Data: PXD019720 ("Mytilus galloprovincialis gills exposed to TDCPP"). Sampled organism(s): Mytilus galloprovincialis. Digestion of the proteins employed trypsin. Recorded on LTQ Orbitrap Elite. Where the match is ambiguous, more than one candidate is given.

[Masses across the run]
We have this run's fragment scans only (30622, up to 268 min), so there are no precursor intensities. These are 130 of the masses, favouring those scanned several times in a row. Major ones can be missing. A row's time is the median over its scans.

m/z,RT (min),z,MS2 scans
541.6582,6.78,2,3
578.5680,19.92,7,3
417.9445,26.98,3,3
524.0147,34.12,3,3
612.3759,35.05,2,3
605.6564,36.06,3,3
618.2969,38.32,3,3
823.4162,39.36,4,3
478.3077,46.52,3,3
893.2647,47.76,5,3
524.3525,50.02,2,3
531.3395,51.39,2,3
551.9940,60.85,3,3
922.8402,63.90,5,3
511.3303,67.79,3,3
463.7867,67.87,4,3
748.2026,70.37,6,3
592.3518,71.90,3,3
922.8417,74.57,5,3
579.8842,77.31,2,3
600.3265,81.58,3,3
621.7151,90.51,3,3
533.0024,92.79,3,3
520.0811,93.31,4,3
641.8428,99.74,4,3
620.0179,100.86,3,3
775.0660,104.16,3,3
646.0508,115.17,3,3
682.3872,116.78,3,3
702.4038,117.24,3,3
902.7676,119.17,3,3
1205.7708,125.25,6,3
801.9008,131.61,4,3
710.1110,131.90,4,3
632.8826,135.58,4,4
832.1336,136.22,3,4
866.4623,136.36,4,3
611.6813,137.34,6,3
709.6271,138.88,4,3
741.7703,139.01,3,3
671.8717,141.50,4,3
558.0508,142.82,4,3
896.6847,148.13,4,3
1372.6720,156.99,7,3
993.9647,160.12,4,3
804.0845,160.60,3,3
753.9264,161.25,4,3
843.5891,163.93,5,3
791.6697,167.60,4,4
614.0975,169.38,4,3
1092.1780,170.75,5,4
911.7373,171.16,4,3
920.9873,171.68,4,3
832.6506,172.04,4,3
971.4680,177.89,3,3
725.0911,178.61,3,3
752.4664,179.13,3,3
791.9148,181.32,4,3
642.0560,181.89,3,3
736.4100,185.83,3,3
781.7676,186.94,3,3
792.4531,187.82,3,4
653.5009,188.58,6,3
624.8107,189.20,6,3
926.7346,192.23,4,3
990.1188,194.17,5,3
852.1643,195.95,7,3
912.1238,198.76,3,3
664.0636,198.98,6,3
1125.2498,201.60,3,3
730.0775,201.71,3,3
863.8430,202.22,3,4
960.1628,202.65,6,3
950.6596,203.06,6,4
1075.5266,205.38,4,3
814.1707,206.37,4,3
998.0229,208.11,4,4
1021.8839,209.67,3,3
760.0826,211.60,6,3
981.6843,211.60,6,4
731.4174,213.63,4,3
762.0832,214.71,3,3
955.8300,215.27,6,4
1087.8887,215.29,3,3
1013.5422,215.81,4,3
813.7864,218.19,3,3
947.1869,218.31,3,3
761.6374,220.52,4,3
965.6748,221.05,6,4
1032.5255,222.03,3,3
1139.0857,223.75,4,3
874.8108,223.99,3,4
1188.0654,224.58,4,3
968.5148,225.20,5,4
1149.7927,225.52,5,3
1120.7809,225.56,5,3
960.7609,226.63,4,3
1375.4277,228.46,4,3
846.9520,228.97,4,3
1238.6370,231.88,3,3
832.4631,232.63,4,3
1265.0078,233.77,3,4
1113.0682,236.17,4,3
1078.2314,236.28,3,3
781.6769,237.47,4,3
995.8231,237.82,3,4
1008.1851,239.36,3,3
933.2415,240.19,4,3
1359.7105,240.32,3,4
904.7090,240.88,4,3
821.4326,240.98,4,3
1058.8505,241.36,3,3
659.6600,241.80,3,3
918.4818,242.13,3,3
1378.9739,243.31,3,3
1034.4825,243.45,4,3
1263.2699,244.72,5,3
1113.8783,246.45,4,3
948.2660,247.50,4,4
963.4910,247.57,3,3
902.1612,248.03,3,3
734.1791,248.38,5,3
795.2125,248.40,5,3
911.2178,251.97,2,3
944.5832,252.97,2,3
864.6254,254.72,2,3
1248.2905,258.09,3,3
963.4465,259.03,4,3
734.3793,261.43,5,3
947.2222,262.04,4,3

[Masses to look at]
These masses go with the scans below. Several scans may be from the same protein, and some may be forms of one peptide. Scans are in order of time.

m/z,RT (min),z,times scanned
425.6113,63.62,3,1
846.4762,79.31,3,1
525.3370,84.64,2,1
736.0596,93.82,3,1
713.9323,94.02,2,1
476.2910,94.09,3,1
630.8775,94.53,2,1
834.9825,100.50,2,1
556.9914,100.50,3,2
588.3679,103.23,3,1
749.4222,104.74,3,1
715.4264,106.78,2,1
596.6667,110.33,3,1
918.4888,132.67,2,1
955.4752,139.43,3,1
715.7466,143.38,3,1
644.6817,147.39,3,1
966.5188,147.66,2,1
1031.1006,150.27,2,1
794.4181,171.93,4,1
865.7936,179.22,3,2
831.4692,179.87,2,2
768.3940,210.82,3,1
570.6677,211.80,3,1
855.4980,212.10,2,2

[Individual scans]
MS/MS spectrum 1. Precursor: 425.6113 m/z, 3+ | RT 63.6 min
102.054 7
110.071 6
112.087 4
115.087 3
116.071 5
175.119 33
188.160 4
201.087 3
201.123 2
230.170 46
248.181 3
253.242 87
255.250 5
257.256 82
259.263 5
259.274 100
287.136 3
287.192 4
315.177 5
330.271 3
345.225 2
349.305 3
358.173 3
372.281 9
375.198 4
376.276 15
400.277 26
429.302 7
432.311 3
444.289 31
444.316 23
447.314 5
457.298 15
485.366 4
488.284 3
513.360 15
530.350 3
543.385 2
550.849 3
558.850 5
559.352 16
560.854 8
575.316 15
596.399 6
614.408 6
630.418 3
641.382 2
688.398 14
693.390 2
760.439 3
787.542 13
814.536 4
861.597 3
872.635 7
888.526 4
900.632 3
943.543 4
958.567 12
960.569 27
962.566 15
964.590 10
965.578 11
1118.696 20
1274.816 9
Possible peptides:
1) (tmt)-K(tmt)ISIAER | strong, 90%
From: Coiled-coil domain-containing protein 39 (MGAL_10B087466, A0A8B6DXB5)
Assignments: [(102.05, "E immonium"), (112.09, "R-17 immonium"), (175.12, "y1"), (230.17, "tag ion"), (287.14, "y2-17"), (358.17, "y3-17"), (375.20, "y3"), (488.28, "y4"), (550.85, "b6(2+)"), (575.32, "y5"), (688.40, "y6"), (787.54, "b3"), (872.64, "a4"), (900.63, "b4"), (1274.82, "precursor")]

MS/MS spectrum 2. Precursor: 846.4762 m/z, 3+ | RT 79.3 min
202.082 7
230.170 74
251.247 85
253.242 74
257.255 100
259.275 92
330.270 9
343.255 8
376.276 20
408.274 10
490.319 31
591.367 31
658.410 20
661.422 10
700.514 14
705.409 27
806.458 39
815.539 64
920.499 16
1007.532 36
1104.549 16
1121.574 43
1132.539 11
Possible peptides:
1) (tmt)-LK(tmt)N(deam)GQTTTINSNTNTNK(tmt) | strong, 90%
From: Hemicentin (MGAL_10B039176, A0A8B6HCL2)
Assignments: [(202.08, "internal NS"), (230.17, "tag ion"), (343.26, "b1"), (376.28, "y1"), (408.27, "b3(2+)"), (490.32, "y2"), (591.37, "y3"), (700.51, "b2"), (705.41, "y4"), (806.46, "y5"), (815.54, "b3"), (920.50, "y6"), (1007.53, "y7"), (1104.55, "y8-17"), (1121.57, "y8")]

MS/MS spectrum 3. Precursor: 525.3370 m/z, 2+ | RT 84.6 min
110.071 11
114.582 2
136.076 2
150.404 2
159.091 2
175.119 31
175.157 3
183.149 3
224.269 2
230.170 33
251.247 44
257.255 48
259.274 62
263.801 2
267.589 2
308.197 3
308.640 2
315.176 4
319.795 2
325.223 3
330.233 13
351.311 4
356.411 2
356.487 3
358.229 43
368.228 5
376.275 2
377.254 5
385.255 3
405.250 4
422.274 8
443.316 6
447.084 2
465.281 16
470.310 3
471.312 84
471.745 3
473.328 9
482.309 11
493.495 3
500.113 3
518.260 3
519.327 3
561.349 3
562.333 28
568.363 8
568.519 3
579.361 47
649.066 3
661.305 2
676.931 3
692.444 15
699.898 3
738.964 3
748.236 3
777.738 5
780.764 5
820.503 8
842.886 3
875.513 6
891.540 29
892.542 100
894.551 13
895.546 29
Possible peptides:
1) (tmt)-QLPPPIR | very strong, 98%
From: Transglutaminase-like domain-containing protein (MGAL_10B086807, A0A8B6H439)
Assignments: [(175.12, "y1"), (230.17, "tag ion"), (308.20, "internal LPP"), (330.23, "a1"), (358.23, "b1"), (368.23, "y3-17"), (385.26, "y3"), (405.25, "internal LPPP"), (443.32, "a2"), (465.28, "y4-17"), (471.31, "b2"), (482.31, "y4"), (562.33, "y5-17"), (568.36, "b3"), (579.36, "y5"), (692.44, "y6")]

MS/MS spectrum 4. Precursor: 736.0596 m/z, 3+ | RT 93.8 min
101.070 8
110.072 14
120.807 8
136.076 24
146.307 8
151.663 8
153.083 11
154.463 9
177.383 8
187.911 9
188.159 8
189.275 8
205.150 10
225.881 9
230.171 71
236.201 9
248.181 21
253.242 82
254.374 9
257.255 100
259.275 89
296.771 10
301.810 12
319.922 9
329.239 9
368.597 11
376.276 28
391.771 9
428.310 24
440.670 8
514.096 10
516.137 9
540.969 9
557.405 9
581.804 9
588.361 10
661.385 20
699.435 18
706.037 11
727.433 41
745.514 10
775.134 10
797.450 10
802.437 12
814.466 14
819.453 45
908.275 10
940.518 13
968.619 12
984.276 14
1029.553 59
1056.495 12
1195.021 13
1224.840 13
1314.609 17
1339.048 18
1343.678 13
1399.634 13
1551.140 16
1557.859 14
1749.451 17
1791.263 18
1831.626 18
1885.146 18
Possible peptides:
1) (tmt)-VVNGQSTNINMGTGNNK(tmt) | very strong, 99%
From: Hemicentin (MGAL_10B039176, A0A8B6HCL2)
Assignments: [(101.07, "Q immonium"), (230.17, "tag ion"), (329.24, "b1"), (376.28, "y1"), (428.31, "b2"), (661.39, "y4"), (699.44, "a5"), (727.43, "b5"), (814.47, "b6"), (819.45, "y6"), (1029.55, "b8")]

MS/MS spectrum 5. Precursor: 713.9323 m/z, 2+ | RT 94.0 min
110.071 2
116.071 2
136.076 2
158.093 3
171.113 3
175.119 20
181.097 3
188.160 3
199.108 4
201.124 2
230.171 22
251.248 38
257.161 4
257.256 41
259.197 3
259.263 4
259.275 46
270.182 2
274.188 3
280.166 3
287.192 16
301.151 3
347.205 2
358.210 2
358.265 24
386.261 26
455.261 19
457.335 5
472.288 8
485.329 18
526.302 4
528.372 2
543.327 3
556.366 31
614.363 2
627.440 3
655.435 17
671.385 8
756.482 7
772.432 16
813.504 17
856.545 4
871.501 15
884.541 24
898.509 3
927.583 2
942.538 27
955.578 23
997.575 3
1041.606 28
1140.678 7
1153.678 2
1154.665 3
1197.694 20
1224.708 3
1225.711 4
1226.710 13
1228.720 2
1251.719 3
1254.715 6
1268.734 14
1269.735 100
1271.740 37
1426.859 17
Possible peptides:
1) (tmt)-GVVAVTGAAPTVR | very strong, 99%
From: Hemicentin (MGAL_10B039176, A0A8B6HCL2)
Assignments: [(158.09, "y1-17"), (171.11, "internal VA"), (175.12, "y1"), (181.10, "internal PT-18"), (199.11, "internal PT"), (201.12, "internal VT"), (230.17, "tag ion"), (257.16, "y2-17"), (259.20, "a1"), (270.18, "internal VVA"), (274.19, "y2"), (287.19, "b1"), (301.15, "internal TGAA"), (358.21, "y3-17"), (358.27, "a2"), (386.26, "b2"), (455.26, "y4-17"), (457.34, "a3"), (472.29, "y4"), (485.33, "b3"), (526.30, "y5-17"), (528.37, "a4"), (543.33, "y5"), (556.37, "b4"), (614.36, "y6"), (627.44, "a5"), (655.44, "b5"), (671.39, "y7"), (756.48, "b6"), (772.43, "y8"), (813.50, "b7"), (856.55, "a8"), (871.50, "y9"), (884.54, "b8"), (927.58, "a9"), (942.54, "y10"), (955.58, "b9"), (1041.61, "y11"), (1140.68, "y12"), (1153.68, "b11"), (1426.86, "precursor")]

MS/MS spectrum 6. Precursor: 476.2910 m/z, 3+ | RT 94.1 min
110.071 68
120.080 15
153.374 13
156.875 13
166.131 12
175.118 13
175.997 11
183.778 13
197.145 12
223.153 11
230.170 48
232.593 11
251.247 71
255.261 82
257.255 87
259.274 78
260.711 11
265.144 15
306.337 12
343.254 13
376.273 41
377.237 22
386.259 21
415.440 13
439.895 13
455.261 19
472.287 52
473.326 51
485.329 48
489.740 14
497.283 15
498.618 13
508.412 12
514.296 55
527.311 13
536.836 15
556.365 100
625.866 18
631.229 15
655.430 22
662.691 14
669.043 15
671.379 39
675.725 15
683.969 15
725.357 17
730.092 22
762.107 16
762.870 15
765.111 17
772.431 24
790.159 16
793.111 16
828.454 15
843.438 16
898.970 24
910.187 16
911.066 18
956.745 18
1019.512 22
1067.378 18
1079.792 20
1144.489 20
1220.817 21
The same neutral mass as scan 5, in a different charge state and at about the same time. Recurring here: scan 5's b2, b3, b4, b5, y1, y4, y7 and y8.
Possible peptides:
1) (tmt)-GVVAVTGAAPTVR | very strong, 99%
From: Hemicentin (MGAL_10B039176, A0A8B6HCL2)
Assignments: [(175.12, "y1"), (230.17, "tag ion"), (386.26, "b2"), (455.26, "y4-17"), (472.29, "y4"), (485.33, "b3"), (556.37, "b4"), (655.43, "b5"), (671.38, "y7"), (772.43, "y8")]

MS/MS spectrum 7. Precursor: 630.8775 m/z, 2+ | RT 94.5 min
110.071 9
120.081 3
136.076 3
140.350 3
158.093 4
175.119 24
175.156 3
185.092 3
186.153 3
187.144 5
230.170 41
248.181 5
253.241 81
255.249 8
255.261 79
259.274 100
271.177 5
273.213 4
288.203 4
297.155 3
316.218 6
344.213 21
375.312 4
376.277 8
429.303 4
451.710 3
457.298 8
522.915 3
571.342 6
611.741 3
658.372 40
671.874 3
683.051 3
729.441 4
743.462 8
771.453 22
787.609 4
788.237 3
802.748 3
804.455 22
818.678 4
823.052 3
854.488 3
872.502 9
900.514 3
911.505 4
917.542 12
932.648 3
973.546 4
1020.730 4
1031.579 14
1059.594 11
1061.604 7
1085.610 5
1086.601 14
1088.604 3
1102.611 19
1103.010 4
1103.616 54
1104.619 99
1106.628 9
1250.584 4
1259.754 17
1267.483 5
Possible peptides:
1) (tmt)-NIGGSITTIR | very strong, 99%
From: Hemicentin (MGAL_10B039176, A0A8B6HCL2)
Assignments: [(158.09, "y1-17"), (175.12, "y1"), (230.17, "tag ion"), (271.18, "y2-17"), (288.20, "y2"), (316.22, "a1"), (344.21, "b1"), (429.30, "a2"), (457.30, "b2"), (571.34, "b4"), (658.37, "b5"), (743.46, "a6"), (771.45, "b6"), (804.46, "y8"), (854.49, "b7-18"), (872.50, "b7"), (900.51, "y9-17"), (917.54, "y9"), (973.55, "b8")]

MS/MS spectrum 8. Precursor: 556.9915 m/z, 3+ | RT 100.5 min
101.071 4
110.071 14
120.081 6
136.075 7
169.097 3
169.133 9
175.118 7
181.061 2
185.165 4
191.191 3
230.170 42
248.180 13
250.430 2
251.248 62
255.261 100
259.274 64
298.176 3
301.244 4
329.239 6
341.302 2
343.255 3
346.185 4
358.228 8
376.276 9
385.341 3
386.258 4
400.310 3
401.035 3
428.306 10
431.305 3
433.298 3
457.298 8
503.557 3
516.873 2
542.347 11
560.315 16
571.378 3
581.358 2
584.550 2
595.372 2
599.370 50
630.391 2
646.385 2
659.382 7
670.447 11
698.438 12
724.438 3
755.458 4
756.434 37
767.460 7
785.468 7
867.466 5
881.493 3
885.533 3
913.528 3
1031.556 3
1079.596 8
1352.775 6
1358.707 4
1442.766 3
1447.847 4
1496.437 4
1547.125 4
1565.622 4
Possible peptides:
1) (tmt)-VVNGVSQPVTIGNR | very strong, 99%
From: Hemicentin (MGAL_10B039176, A0A8B6HCL2)
Assignments: [(101.07, "Q immonium"), (175.12, "y1"), (230.17, "tag ion"), (298.18, "internal PVT"), (301.24, "a1"), (329.24, "b1"), (346.19, "y3"), (400.31, "a2"), (428.31, "b2"), (542.35, "b3"), (560.32, "y5"), (571.38, "a4"), (581.36, "b4-18"), (599.37, "b4"), (659.38, "y6"), (670.45, "a5"), (698.44, "b5"), (756.43, "y7"), (767.46, "b6-18"), (785.47, "b6"), (867.47, "y8-17"), (885.53, "a7"), (913.53, "b7")]

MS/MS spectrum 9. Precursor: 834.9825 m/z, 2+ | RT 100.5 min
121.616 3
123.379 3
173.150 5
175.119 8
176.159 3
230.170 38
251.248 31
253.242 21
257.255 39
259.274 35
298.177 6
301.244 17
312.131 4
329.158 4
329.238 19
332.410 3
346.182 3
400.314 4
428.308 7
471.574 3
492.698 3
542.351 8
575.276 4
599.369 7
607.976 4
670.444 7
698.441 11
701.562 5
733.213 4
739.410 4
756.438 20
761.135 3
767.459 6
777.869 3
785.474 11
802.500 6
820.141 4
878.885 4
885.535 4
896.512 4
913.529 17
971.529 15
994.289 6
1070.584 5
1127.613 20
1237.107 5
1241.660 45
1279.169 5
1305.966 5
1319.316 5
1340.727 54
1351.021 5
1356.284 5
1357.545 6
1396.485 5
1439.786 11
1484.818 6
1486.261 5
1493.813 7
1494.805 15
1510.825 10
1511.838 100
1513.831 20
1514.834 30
Same neutral mass as scan 8, in a different charge state and at about the same time. The peaks in common include scan 8's b3, b4, b5, b6, b7, y1, y3 and y7.
Possible peptides:
1) (tmt)-VVNGVSQPVTIGNR | very strong, 99%
From: Hemicentin (MGAL_10B039176, A0A8B6HCL2)
Assignments: [(175.12, "y1"), (230.17, "tag ion"), (298.18, "internal PVT"), (301.24, "a1"), (329.16, "y3-17"), (329.24, "b1"), (346.18, "y3"), (400.31, "a2"), (428.31, "b2"), (542.35, "b3"), (599.37, "b4"), (670.44, "a5"), (698.44, "b5"), (739.41, "y7-17"), (756.44, "y7"), (767.46, "b6-18"), (785.47, "b6"), (885.54, "a7"), (896.51, "b7-17"), (913.53, "b7"), (971.53, "y9"), (1070.58, "y10"), (1127.61, "y11"), (1241.66, "y12"), (1340.73, "y13")]

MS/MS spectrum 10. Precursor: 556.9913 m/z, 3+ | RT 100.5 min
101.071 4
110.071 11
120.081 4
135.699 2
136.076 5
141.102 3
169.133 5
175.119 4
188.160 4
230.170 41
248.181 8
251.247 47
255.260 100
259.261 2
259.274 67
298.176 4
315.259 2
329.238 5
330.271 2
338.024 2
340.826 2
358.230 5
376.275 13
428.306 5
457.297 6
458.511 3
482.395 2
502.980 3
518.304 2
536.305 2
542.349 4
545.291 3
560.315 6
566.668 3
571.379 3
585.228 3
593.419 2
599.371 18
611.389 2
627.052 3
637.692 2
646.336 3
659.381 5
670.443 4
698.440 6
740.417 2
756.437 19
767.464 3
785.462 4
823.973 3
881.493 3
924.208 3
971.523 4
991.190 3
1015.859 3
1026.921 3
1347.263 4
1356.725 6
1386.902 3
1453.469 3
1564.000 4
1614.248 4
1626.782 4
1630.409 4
Same precursor as scan 8 and at about the same time. The peaks in common include that scan's b2, b3, b4, b5, y1, y5, y6 and y7.
Possible peptides:
1) (tmt)-VVNGVSQPVTIGNR | very strong, 99%
From: Hemicentin (MGAL_10B039176, A0A8B6HCL2)
Assignments: [(101.07, "Q immonium"), (175.12, "y1"), (230.17, "tag ion"), (329.24, "b1"), (428.31, "b2"), (542.35, "b3"), (560.32, "y5"), (571.38, "a4"), (599.37, "b4"), (659.38, "y6"), (670.44, "a5"), (698.44, "b5"), (756.44, "y7"), (767.46, "b6-18"), (971.52, "y9")]

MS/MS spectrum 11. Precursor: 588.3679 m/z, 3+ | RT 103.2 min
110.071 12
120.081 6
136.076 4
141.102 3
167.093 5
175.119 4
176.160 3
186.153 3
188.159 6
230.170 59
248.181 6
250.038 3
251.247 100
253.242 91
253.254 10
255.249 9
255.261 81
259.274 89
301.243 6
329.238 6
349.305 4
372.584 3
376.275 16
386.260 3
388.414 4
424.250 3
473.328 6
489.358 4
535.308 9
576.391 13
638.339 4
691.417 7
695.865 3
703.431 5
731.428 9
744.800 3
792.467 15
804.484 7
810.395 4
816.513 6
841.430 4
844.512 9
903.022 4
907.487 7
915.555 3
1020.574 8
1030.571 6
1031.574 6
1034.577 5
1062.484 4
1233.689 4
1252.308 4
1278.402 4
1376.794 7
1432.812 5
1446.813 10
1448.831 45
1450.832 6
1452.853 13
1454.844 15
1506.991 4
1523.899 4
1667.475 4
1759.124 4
Possible peptides:
1) (tmt)-VGK(tmt)LDTDSLK(tmt) | strong, 90%
From: Coiled-coil domain-containing protein 39 (MGAL_10B087466, A0A8B6DXB5)
Assignments: [(230.17, "tag ion"), (301.24, "a1"), (329.24, "b1"), (376.28, "y1"), (386.26, "b2"), (489.36, "y2"), (576.39, "y3"), (691.42, "y4"), (792.47, "y5"), (907.49, "y6"), (1020.57, "y7")]

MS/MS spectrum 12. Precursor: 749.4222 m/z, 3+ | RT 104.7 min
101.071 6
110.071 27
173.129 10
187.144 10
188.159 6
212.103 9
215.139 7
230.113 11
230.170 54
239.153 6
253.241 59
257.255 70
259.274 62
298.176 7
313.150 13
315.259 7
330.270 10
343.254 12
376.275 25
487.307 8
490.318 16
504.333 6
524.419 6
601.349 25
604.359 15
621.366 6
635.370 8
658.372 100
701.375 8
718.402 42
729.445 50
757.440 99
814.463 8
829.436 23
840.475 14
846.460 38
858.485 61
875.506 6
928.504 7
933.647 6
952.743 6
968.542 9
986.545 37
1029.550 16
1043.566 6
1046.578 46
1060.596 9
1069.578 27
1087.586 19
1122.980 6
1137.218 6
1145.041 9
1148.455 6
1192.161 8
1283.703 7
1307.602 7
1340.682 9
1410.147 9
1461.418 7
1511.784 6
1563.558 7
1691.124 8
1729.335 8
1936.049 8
Possible peptides:
1) (tmt)-ISGNGVTQTITVQNNNK(tmt) | very strong, 99%
From: Hemicentin (MGAL_10B039176, A0A8B6HCL2)
Assignments: [(101.07, "Q immonium"), (187.14, "internal TI-28"), (212.10, "internal TQ-18"), (215.14, "internal TI"), (230.11, "internal TQ"), (230.17, "tag ion"), (315.26, "a1"), (343.25, "b1"), (376.28, "y1"), (487.31, "b3"), (490.32, "y2"), (601.35, "b4"), (604.36, "y3"), (658.37, "b5"), (701.38, "y4-17"), (718.40, "y4"), (729.45, "a6"), (757.44, "b6"), (829.44, "y5-17"), (840.48, "b7-18"), (846.46, "y5"), (858.49, "b7"), (928.50, "y6-17"), (968.54, "b8-18"), (986.55, "b8"), (1029.55, "y7-17"), (1046.58, "y7"), (1069.58, "b9-18"), (1087.59, "b9"), (1283.70, "b11-18")]

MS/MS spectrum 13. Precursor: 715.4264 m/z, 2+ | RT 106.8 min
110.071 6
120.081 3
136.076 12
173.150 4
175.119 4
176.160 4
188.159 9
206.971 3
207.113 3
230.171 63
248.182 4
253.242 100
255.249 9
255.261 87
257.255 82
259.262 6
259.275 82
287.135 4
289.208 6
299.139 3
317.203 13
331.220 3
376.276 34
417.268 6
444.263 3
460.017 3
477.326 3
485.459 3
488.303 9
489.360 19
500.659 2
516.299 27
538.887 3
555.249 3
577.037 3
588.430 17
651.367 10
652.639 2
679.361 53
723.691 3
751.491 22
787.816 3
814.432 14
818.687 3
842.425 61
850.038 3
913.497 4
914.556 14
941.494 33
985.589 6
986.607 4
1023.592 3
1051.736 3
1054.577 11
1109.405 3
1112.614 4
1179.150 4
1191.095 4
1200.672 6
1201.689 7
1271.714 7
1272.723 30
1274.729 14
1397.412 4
Possible peptides:
1) (tmt)-SQAYYVIK(tmt) | very strong, 99%
From: Coiled-coil domain-containing protein 39 (MGAL_10B087466, A0A8B6DXB5)
Assignments: [(136.08, "Y immonium"), (230.17, "tag ion"), (289.21, "a1"), (317.20, "b1"), (376.28, "y1"), (417.27, "a2"), (488.30, "a3"), (489.36, "y2"), (516.30, "b3"), (588.43, "y3"), (651.37, "a4"), (679.36, "b4"), (751.49, "y4"), (814.43, "a5"), (842.43, "b5"), (913.50, "a6"), (914.56, "y5"), (941.49, "b6"), (985.59, "y6"), (1054.58, "b7")]

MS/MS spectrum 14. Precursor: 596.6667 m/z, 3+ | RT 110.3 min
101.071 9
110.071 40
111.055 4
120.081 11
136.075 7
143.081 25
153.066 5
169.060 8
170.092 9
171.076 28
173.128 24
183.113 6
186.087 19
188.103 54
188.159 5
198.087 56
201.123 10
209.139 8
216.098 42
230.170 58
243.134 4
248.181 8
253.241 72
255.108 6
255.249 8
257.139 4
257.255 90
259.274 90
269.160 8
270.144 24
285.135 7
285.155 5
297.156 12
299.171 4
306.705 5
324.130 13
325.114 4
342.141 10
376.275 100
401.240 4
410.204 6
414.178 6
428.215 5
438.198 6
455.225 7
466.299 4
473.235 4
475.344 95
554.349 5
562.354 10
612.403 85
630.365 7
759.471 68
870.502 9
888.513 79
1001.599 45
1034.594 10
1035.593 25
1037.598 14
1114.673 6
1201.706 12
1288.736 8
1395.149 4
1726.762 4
Possible peptides:
1) NTVGQSSLIEFHVK(tmt) | very strong, 99%
From: Hemicentin (MGAL_10B039176, A0A8B6HCL2)
Assignments: [(101.07, "Q immonium"), (110.07, "H immonium"), (120.08, "F immonium"), (173.13, "internal TV-28"), (183.11, "internal TV-18"), (186.09, "internal GQ"), (188.10, "a2"), (198.09, "b2-18"), (201.12, "internal TV"), (216.10, "b2"), (230.17, "tag ion"), (243.13, "internal IE"), (257.14, "internal FH-28"), (285.14, "internal FH"), (285.16, "internal VGQ"), (297.16, "b3-18"), (306.71, "y3(2+)"), (376.28, "y1"), (401.24, "internal SSLI"), (414.18, "internal EFH"), (475.34, "y2"), (612.40, "y3"), (759.47, "y4"), (870.50, "y5-18"), (888.51, "y5"), (1001.60, "y6"), (1114.67, "y7"), (1201.71, "y8"), (1288.74, "y9")]

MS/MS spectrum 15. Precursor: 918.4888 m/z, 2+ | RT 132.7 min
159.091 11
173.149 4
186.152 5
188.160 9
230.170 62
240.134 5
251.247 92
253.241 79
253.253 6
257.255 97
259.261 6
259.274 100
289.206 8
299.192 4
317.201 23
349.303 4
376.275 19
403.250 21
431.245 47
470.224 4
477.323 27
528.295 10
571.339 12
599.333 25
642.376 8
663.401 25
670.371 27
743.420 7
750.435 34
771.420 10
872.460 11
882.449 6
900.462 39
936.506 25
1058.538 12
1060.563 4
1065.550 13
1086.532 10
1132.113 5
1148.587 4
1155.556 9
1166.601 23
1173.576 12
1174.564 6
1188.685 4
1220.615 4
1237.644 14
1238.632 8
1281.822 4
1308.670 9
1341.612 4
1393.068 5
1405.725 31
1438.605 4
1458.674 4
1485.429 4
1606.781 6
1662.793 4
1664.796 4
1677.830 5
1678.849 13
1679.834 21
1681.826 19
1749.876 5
Possible peptides:
1) (tmt)-SNPAATEWSWTK(tmt) | very strong, 99%
From: Hemicentin (MGAL_10B039176, A0A8B6HCL2)
Assignments: [(159.09, "W immonium"), (230.17, "tag ion"), (240.13, "internal PAA"), (289.21, "a1"), (317.20, "b1"), (376.28, "y1"), (403.25, "a2"), (431.25, "b2"), (470.22, "internal PAATE"), (477.32, "y2"), (528.30, "b3"), (571.34, "a4"), (599.33, "b4"), (642.38, "a5"), (663.40, "y3"), (670.37, "b5"), (743.42, "a6"), (750.44, "y4"), (771.42, "b6"), (872.46, "a7"), (882.45, "b7-18"), (900.46, "b7"), (936.51, "y5"), (1058.54, "a8"), (1065.55, "y6"), (1086.53, "b8"), (1148.59, "y7-18"), (1155.56, "b9-18"), (1166.60, "y7"), (1173.58, "b9"), (1220.62, "y8-17"), (1237.64, "y8"), (1308.67, "y9"), (1405.73, "y10")]

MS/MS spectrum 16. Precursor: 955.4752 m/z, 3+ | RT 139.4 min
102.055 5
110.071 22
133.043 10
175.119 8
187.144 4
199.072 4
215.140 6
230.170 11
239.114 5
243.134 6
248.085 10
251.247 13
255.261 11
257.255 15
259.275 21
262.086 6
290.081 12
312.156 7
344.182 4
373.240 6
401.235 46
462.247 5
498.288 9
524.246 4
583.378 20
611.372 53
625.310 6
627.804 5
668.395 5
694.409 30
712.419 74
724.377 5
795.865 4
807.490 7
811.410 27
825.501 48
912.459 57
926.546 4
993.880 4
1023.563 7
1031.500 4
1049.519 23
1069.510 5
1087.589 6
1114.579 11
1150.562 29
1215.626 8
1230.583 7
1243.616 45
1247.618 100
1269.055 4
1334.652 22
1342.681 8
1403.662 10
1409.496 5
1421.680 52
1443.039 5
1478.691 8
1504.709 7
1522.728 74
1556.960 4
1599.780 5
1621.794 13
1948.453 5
Possible peptides:
1) (tmt)-GNPITLEC(cam)EVTSSPTHTSVYWTR | very strong, 99%
From: Hemicentin (MGAL_10B039176, A0A8B6HCL2)
Assignments: [(102.06, "E immonium"), (110.07, "H immonium"), (133.04, "C(cam) immonium"), (175.12, "y1"), (187.14, "internal IT-28"), (215.14, "internal IT"), (230.17, "tag ion"), (239.11, "internal TH"), (243.13, "internal LE"), (262.09, "internal EC(cam)-28"), (290.08, "internal EC(cam)"), (344.18, "internal TLE"), (373.24, "a2"), (401.24, "b2"), (462.25, "y3"), (498.29, "b3"), (524.25, "internal PTHTS"), (583.38, "a4"), (611.37, "b4"), (625.31, "y4"), (694.41, "b5-18"), (712.42, "b5"), (724.38, "y5"), (807.49, "b6-18"), (811.41, "y6"), (825.50, "b6"), (912.46, "y7"), (1031.50, "y8-18"), (1049.52, "y8"), (1114.58, "b8"), (1150.56, "y9"), (1215.63, "a9"), (1230.58, "y10-17"), (1243.62, "b9"), (1247.62, "y10"), (1334.65, "y11"), (1342.68, "b10"), (1403.66, "y12-18"), (1421.68, "y12"), (1504.71, "y13-18"), (1522.73, "y13"), (1599.78, "b13-18"), (1621.79, "y14")]

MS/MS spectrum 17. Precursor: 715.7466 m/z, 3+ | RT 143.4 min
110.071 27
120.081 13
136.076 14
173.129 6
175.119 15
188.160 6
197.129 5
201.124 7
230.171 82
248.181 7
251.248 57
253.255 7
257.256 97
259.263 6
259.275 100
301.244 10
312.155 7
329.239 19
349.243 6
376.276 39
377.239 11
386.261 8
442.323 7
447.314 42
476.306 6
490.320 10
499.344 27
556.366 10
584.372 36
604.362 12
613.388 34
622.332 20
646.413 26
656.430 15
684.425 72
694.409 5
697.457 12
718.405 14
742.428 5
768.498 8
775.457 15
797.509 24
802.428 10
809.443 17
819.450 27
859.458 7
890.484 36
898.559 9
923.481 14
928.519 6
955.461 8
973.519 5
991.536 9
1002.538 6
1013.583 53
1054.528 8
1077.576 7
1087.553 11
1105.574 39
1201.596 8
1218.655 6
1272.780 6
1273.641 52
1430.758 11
Possible peptides:
1) (tmt)-VINGALTDITVTNNNK(tmt) | very strong, 99%
From: Hemicentin (MGAL_10B039176, A0A8B6HCL2)
Assignments: [(230.17, "tag ion"), (301.24, "a1"), (329.24, "b1"), (376.28, "y1"), (442.32, "b2"), (490.32, "y2"), (556.37, "b3"), (604.36, "y3"), (613.39, "b4"), (656.43, "a5"), (684.43, "b5"), (718.41, "y4"), (797.51, "b6"), (802.43, "y5-17"), (819.45, "y5"), (898.56, "b7"), (1002.54, "y7-17"), (1013.58, "b8")]

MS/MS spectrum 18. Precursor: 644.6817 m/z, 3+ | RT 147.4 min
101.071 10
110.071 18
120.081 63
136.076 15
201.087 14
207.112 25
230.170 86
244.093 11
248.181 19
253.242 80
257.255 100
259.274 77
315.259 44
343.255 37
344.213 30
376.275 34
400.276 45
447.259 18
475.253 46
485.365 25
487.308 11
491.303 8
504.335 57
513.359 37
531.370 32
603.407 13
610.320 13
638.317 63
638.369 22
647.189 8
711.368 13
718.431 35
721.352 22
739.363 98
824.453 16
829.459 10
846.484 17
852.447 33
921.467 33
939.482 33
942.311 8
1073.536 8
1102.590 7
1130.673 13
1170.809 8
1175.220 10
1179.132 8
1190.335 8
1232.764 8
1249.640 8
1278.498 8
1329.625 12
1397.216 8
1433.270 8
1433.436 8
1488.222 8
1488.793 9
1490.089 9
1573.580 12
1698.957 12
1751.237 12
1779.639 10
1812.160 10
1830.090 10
Possible peptides:
1) (tmt)-NMYTISFQDVQK(tmt) | very strong, 99%
From: Transglutaminase-like domain-containing protein (MGAL_10B086807, A0A8B6H439)
Assignments: [(101.07, "Q immonium"), (120.08, "F immonium"), (136.08, "Y immonium"), (230.17, "tag ion"), (244.09, "internal QD"), (344.21, "b1"), (376.28, "y1"), (447.26, "a2"), (475.25, "b2"), (487.31, "y2-17"), (504.34, "y2"), (603.41, "y3"), (610.32, "a3"), (638.32, "b3"), (711.37, "a4"), (718.43, "y4"), (721.35, "b4-18"), (739.36, "b4"), (824.45, "a5"), (829.46, "y5-17"), (846.48, "y5"), (852.45, "b5"), (921.47, "b6-18"), (939.48, "b6"), (1329.63, "b9")]

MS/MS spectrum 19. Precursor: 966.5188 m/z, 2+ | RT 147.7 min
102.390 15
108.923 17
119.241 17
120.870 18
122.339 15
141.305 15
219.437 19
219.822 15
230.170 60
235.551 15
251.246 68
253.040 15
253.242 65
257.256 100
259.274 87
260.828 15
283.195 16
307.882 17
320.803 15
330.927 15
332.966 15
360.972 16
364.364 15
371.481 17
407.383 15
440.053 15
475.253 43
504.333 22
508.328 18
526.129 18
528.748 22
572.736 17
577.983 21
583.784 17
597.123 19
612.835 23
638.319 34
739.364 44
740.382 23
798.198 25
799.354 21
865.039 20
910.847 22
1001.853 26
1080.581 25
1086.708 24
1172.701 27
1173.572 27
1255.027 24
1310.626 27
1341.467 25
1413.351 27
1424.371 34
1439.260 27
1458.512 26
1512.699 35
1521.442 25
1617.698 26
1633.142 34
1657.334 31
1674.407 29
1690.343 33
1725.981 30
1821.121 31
Same neutral mass as scan 18, at another charge and at about the same time. Recurring here: scan 18's b2, b3, b4 and y2.
Possible peptides:
1) (tmt)-NMYTISFQDVQK(tmt) | strong, 90%
From: Transglutaminase-like domain-containing protein (MGAL_10B086807, A0A8B6H439)
Assignments: [(230.17, "tag ion"), (475.25, "b2"), (504.33, "y2"), (638.32, "b3"), (739.36, "b4"), (1080.58, "y7")]

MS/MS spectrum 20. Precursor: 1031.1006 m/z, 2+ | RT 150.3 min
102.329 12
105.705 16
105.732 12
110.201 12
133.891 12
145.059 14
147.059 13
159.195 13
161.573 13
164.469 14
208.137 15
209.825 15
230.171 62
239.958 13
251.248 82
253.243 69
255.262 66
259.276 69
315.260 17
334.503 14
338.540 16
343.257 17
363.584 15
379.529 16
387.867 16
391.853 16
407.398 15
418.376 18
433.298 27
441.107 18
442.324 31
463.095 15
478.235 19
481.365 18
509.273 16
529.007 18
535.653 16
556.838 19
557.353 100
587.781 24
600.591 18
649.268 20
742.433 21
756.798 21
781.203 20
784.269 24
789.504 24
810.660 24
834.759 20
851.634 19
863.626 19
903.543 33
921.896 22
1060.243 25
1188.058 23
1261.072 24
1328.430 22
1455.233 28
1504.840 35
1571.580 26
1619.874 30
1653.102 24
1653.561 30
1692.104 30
Possible peptides:
1) (tmt)-LVN(deam)GQTTTINLGSVGK(tmt) | moderate, 65%
2) something unlisted | very weak, 35%
From: Hemicentin (MGAL_10B039176, A0A8B6HCL2), if the peptide is right
Assignments: [(230.17, "tag ion"), (315.26, "a1"), (343.26, "b1"), (433.30, "y2"), (442.32, "b2"), (557.35, "b3"), (742.43, "b5"), (789.50, "y6"), (903.54, "y7"), (1504.84, "y13"), (1619.87, "y14")]

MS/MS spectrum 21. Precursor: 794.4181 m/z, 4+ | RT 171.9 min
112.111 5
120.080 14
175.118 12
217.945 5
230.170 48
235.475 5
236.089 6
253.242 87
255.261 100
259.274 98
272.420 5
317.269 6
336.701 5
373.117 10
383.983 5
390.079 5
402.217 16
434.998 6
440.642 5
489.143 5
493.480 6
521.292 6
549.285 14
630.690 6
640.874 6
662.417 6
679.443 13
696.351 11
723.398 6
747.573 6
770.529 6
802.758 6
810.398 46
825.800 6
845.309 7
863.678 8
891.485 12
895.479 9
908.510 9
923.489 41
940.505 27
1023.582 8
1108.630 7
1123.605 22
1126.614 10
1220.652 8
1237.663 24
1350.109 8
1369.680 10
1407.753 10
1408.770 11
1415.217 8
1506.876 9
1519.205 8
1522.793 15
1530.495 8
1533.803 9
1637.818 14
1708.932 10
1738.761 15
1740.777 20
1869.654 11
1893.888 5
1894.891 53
Possible peptides:
1) (tmt)-GDFFNLK(tmt)PC(cam)DDGLESLNDK(tmt)FR | very strong, 99%
From: SHSP domain-containing protein (MGAL_10B055781, A0A8B6ETN9)
Assignments: [(120.08, "F immonium"), (175.12, "y1"), (230.17, "tag ion"), (373.12, "internal PC(cam)D"), (402.22, "b2"), (521.29, "a3"), (549.29, "b3"), (640.87, "b7(2+)"), (662.42, "y3-17"), (679.44, "y3"), (696.35, "b4"), (810.40, "b5"), (891.49, "y5-17"), (895.48, "a6"), (908.51, "y5"), (923.49, "b6"), (1108.63, "y7"), (1220.65, "y8-17"), (1237.66, "y8"), (1407.75, "y10"), (1522.79, "y11"), (1637.82, "y12"), (1894.89, "y14")]

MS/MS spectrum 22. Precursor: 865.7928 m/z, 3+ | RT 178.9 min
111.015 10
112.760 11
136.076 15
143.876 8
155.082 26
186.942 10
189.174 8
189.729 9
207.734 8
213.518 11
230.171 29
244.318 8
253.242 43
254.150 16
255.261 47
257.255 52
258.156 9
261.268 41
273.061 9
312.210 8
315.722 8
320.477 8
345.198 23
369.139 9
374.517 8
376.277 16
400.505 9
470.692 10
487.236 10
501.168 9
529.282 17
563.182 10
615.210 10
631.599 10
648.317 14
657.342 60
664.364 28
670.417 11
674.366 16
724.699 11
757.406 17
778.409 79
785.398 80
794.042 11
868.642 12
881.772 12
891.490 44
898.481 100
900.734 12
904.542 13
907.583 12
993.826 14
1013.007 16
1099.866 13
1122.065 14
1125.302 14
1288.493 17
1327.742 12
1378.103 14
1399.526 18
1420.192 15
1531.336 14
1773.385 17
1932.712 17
Possible peptides:
1) (tmt)-DPSQQLPGVYNYLINC(cam)QK(tmt) | very strong, 99%
From: Transglutaminase-like domain-containing protein (MGAL_10B086807, A0A8B6H439)
Assignments: [(136.08, "Y immonium"), (230.17, "tag ion"), (254.15, "internal PGV"), (345.20, "b1"), (376.28, "y1"), (529.28, "b3"), (657.34, "b4"), (664.36, "y3"), (757.41, "a5"), (778.41, "y4"), (785.40, "b5"), (891.49, "y5"), (898.48, "b6")]

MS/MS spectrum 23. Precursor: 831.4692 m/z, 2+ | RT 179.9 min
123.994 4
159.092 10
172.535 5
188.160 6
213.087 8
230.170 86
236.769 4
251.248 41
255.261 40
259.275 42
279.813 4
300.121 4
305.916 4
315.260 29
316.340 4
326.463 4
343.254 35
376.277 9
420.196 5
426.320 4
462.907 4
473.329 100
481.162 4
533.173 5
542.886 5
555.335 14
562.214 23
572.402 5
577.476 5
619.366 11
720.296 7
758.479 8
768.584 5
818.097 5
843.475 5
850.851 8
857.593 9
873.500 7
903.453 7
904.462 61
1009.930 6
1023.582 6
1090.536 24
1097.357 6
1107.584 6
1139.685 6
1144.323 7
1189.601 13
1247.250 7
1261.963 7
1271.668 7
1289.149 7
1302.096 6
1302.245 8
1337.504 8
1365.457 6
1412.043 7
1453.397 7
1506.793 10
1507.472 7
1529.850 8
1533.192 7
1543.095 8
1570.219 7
Possible peptides:
1) (tmt)-LPDSFDWVPK(tmt) | very strong, 99%
From: Hemicentin (MGAL_10B039176, A0A8B6HCL2)
Assignments: [(159.09, "W immonium"), (230.17, "tag ion"), (300.12, "internal PDS"), (315.26, "a1"), (343.25, "b1"), (376.28, "y1"), (473.33, "y2"), (555.34, "b3"), (562.21, "internal PDSFD"), (572.40, "y3"), (758.48, "y4"), (873.50, "y5"), (904.46, "b6"), (1090.54, "b7"), (1189.60, "b8")]

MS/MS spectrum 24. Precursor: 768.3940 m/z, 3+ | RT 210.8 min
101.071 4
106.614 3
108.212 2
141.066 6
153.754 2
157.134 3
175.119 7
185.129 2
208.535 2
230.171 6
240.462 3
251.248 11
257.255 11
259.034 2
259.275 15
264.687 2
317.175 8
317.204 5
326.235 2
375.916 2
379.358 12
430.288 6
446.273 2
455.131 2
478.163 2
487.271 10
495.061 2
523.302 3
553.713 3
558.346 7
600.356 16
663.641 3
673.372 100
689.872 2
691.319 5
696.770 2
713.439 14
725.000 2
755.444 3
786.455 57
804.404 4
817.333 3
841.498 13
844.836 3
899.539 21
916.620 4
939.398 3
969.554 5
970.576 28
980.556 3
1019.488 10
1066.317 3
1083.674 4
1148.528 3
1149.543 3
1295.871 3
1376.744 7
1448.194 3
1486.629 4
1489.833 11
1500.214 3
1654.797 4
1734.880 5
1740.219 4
Possible peptides:
1) (tmt)-QEIIQQWENTLEQMQR | very strong, 99%
From: Coiled-coil domain-containing protein 39 (MGAL_10B087466, A0A8B6DXB5)
Assignments: [(101.07, "Q immonium"), (175.12, "y1"), (230.17, "tag ion"), (487.27, "b2"), (600.36, "b3"), (691.32, "y5"), (713.44, "b4"), (804.40, "y6"), (841.50, "b5"), (969.55, "b6"), (1019.49, "y8"), (1148.53, "y9")]

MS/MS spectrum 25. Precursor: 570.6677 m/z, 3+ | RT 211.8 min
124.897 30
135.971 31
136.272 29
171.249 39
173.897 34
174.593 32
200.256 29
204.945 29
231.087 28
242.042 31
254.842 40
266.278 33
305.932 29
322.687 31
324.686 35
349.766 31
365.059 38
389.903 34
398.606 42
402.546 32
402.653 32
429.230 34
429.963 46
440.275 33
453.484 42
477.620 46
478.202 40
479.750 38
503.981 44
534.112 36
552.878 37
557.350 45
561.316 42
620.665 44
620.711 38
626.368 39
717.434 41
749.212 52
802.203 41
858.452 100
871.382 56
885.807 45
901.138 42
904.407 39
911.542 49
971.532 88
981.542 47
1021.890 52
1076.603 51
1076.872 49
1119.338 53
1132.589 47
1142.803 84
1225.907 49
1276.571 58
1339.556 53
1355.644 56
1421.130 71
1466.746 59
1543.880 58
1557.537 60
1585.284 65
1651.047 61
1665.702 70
Possible peptides:
1) (tmt)-DLVWDLIYSK(tmt) | strong, 90%
From: Transglutaminase-like domain-containing protein (MGAL_10B086807, A0A8B6H439)
Assignments: [(440.28, "b2-18"), (557.35, "b3"), (626.37, "y3"), (858.45, "b5"), (971.53, "b6")]

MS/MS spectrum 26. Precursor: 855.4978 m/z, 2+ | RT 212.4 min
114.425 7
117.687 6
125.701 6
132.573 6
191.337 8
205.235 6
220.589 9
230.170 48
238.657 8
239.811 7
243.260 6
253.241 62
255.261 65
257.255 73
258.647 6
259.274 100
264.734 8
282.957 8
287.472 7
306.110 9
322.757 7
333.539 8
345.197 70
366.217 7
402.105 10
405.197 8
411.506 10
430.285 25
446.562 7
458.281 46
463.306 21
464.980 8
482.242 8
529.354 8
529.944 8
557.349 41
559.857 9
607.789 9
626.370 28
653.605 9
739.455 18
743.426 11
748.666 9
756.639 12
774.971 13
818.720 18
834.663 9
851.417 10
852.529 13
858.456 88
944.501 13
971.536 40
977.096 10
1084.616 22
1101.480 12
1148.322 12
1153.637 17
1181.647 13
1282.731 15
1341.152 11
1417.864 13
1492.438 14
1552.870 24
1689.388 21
The same neutral mass as scan 25, in a different charge state. The peaks in common include that scan's b3, b5, b6 and y3.
Possible peptides:
1) (tmt)-DLVWDLIYSK(tmt) | very strong, 99%
From: Transglutaminase-like domain-containing protein (MGAL_10B086807, A0A8B6H439)
Assignments: [(230.17, "tag ion"), (345.20, "b1"), (430.29, "a2"), (458.28, "b2"), (463.31, "y2"), (529.35, "a3"), (557.35, "b3"), (626.37, "y3"), (739.46, "y4"), (743.43, "b4"), (852.53, "y5"), (858.46, "b5"), (971.54, "b6"), (1084.62, "b7"), (1153.64, "y7")]

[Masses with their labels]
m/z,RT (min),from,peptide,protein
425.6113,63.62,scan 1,(tmt)-K(tmt)ISIAER,Coiled-coil domain-containing protein 39 (A0A8B6DXB5)
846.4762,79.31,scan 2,(tmt)-LK(tmt)N(deam)GQTTTINSNTNTNK(tmt),Hemicentin (A0A8B6HCL2)
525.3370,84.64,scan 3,(tmt)-QLPPPIR,Transglutaminase-like domain-containing protein (A0A8B6H439)
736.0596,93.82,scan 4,(tmt)-VVNGQSTNINMGTGNNK(tmt),Hemicentin (A0A8B6HCL2)
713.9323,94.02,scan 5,(tmt)-GVVAVTGAAPTVR,Hemicentin (A0A8B6HCL2)
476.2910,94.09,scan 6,(tmt)-GVVAVTGAAPTVR,Hemicentin (A0A8B6HCL2)
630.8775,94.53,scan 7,(tmt)-NIGGSITTIR,Hemicentin (A0A8B6HCL2)
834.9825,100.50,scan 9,(tmt)-VVNGVSQPVTIGNR,Hemicentin (A0A8B6HCL2)
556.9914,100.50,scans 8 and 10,(tmt)-VVNGVSQPVTIGNR,Hemicentin (A0A8B6HCL2)
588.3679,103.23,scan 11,(tmt)-VGK(tmt)LDTDSLK(tmt),Coiled-coil domain-containing protein 39 (A0A8B6DXB5)
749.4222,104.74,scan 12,(tmt)-ISGNGVTQTITVQNNNK(tmt),Hemicentin (A0A8B6HCL2)
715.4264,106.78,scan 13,(tmt)-SQAYYVIK(tmt),Coiled-coil domain-containing protein 39 (A0A8B6DXB5)
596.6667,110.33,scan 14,NTVGQSSLIEFHVK(tmt),Hemicentin (A0A8B6HCL2)
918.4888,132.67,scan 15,(tmt)-SNPAATEWSWTK(tmt),Hemicentin (A0A8B6HCL2)
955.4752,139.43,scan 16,(tmt)-GNPITLEC(cam)EVTSSPTHTSVYWTR,Hemicentin (A0A8B6HCL2)
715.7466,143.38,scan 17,(tmt)-VINGALTDITVTNNNK(tmt),Hemicentin (A0A8B6HCL2)
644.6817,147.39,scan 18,(tmt)-NMYTISFQDVQK(tmt),Transglutaminase-like domain-containing protein (A0A8B6H439)
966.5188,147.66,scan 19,(tmt)-NMYTISFQDVQK(tmt),Transglutaminase-like domain-containing protein (A0A8B6H439)
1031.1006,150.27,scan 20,(tmt)-LVN(deam)GQTTTINLGSVGK(tmt) (uncertain),"Hemicentin (A0A8B6HCL2), if the peptide is right"
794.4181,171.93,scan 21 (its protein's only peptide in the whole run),(tmt)-GDFFNLK(tmt)PC(cam)DDGLESLNDK(tmt)FR,SHSP domain-containing protein (A0A8B6ETN9) (rests on one peptide)
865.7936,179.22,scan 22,(tmt)-DPSQQLPGVYNYLINC(cam)QK(tmt),Transglutaminase-like domain-containing protein (A0A8B6H439)
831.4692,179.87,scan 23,(tmt)-LPDSFDWVPK(tmt),Hemicentin (A0A8B6HCL2)
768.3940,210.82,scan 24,(tmt)-QEIIQQWENTLEQMQR,Coiled-coil domain-containing protein 39 (A0A8B6DXB5)
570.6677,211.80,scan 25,(tmt)-DLVWDLIYSK(tmt),Transglutaminase-like domain-containing protein (A0A8B6H439)
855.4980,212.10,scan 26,(tmt)-DLVWDLIYSK(tmt),Transglutaminase-like domain-containing protein (A0A8B6H439)

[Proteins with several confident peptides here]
- Scans 1, 11, 13 and 24: 4 peptides of Coiled-coil domain-containing protein 39 (MGAL_10B087466, A0A8B6DXB5). These scans cover residues 224-239, 285-291, 440-449 and 662-669 of its 1282 residues.
- Scans 2, 4, 5, 6, 7, 8, 9, 10, 12, 14, 15, 16, 17 and 23: 11 peptides of Hemicentin (MGAL_10B039176, A0A8B6HCL2). These scans cover residues 116-125, 666-675, 2184-2199, 2478-2494, 2781-2794, 2981-2997, 3486-3502, 3542-3554, 3565-3587, 4047-4058 and 4090-4103 of its 4279 residues. Scan 20 may belong here too.
- Scans 3, 18, 19, 22, 25 and 26: 4 peptides of Transglutaminase-like domain-containing protein (MGAL_10B086807, A0A8B6H439). These scans cover residues 18-24, 88-99, 670-679 and 1185-1202 of its 1306 residues.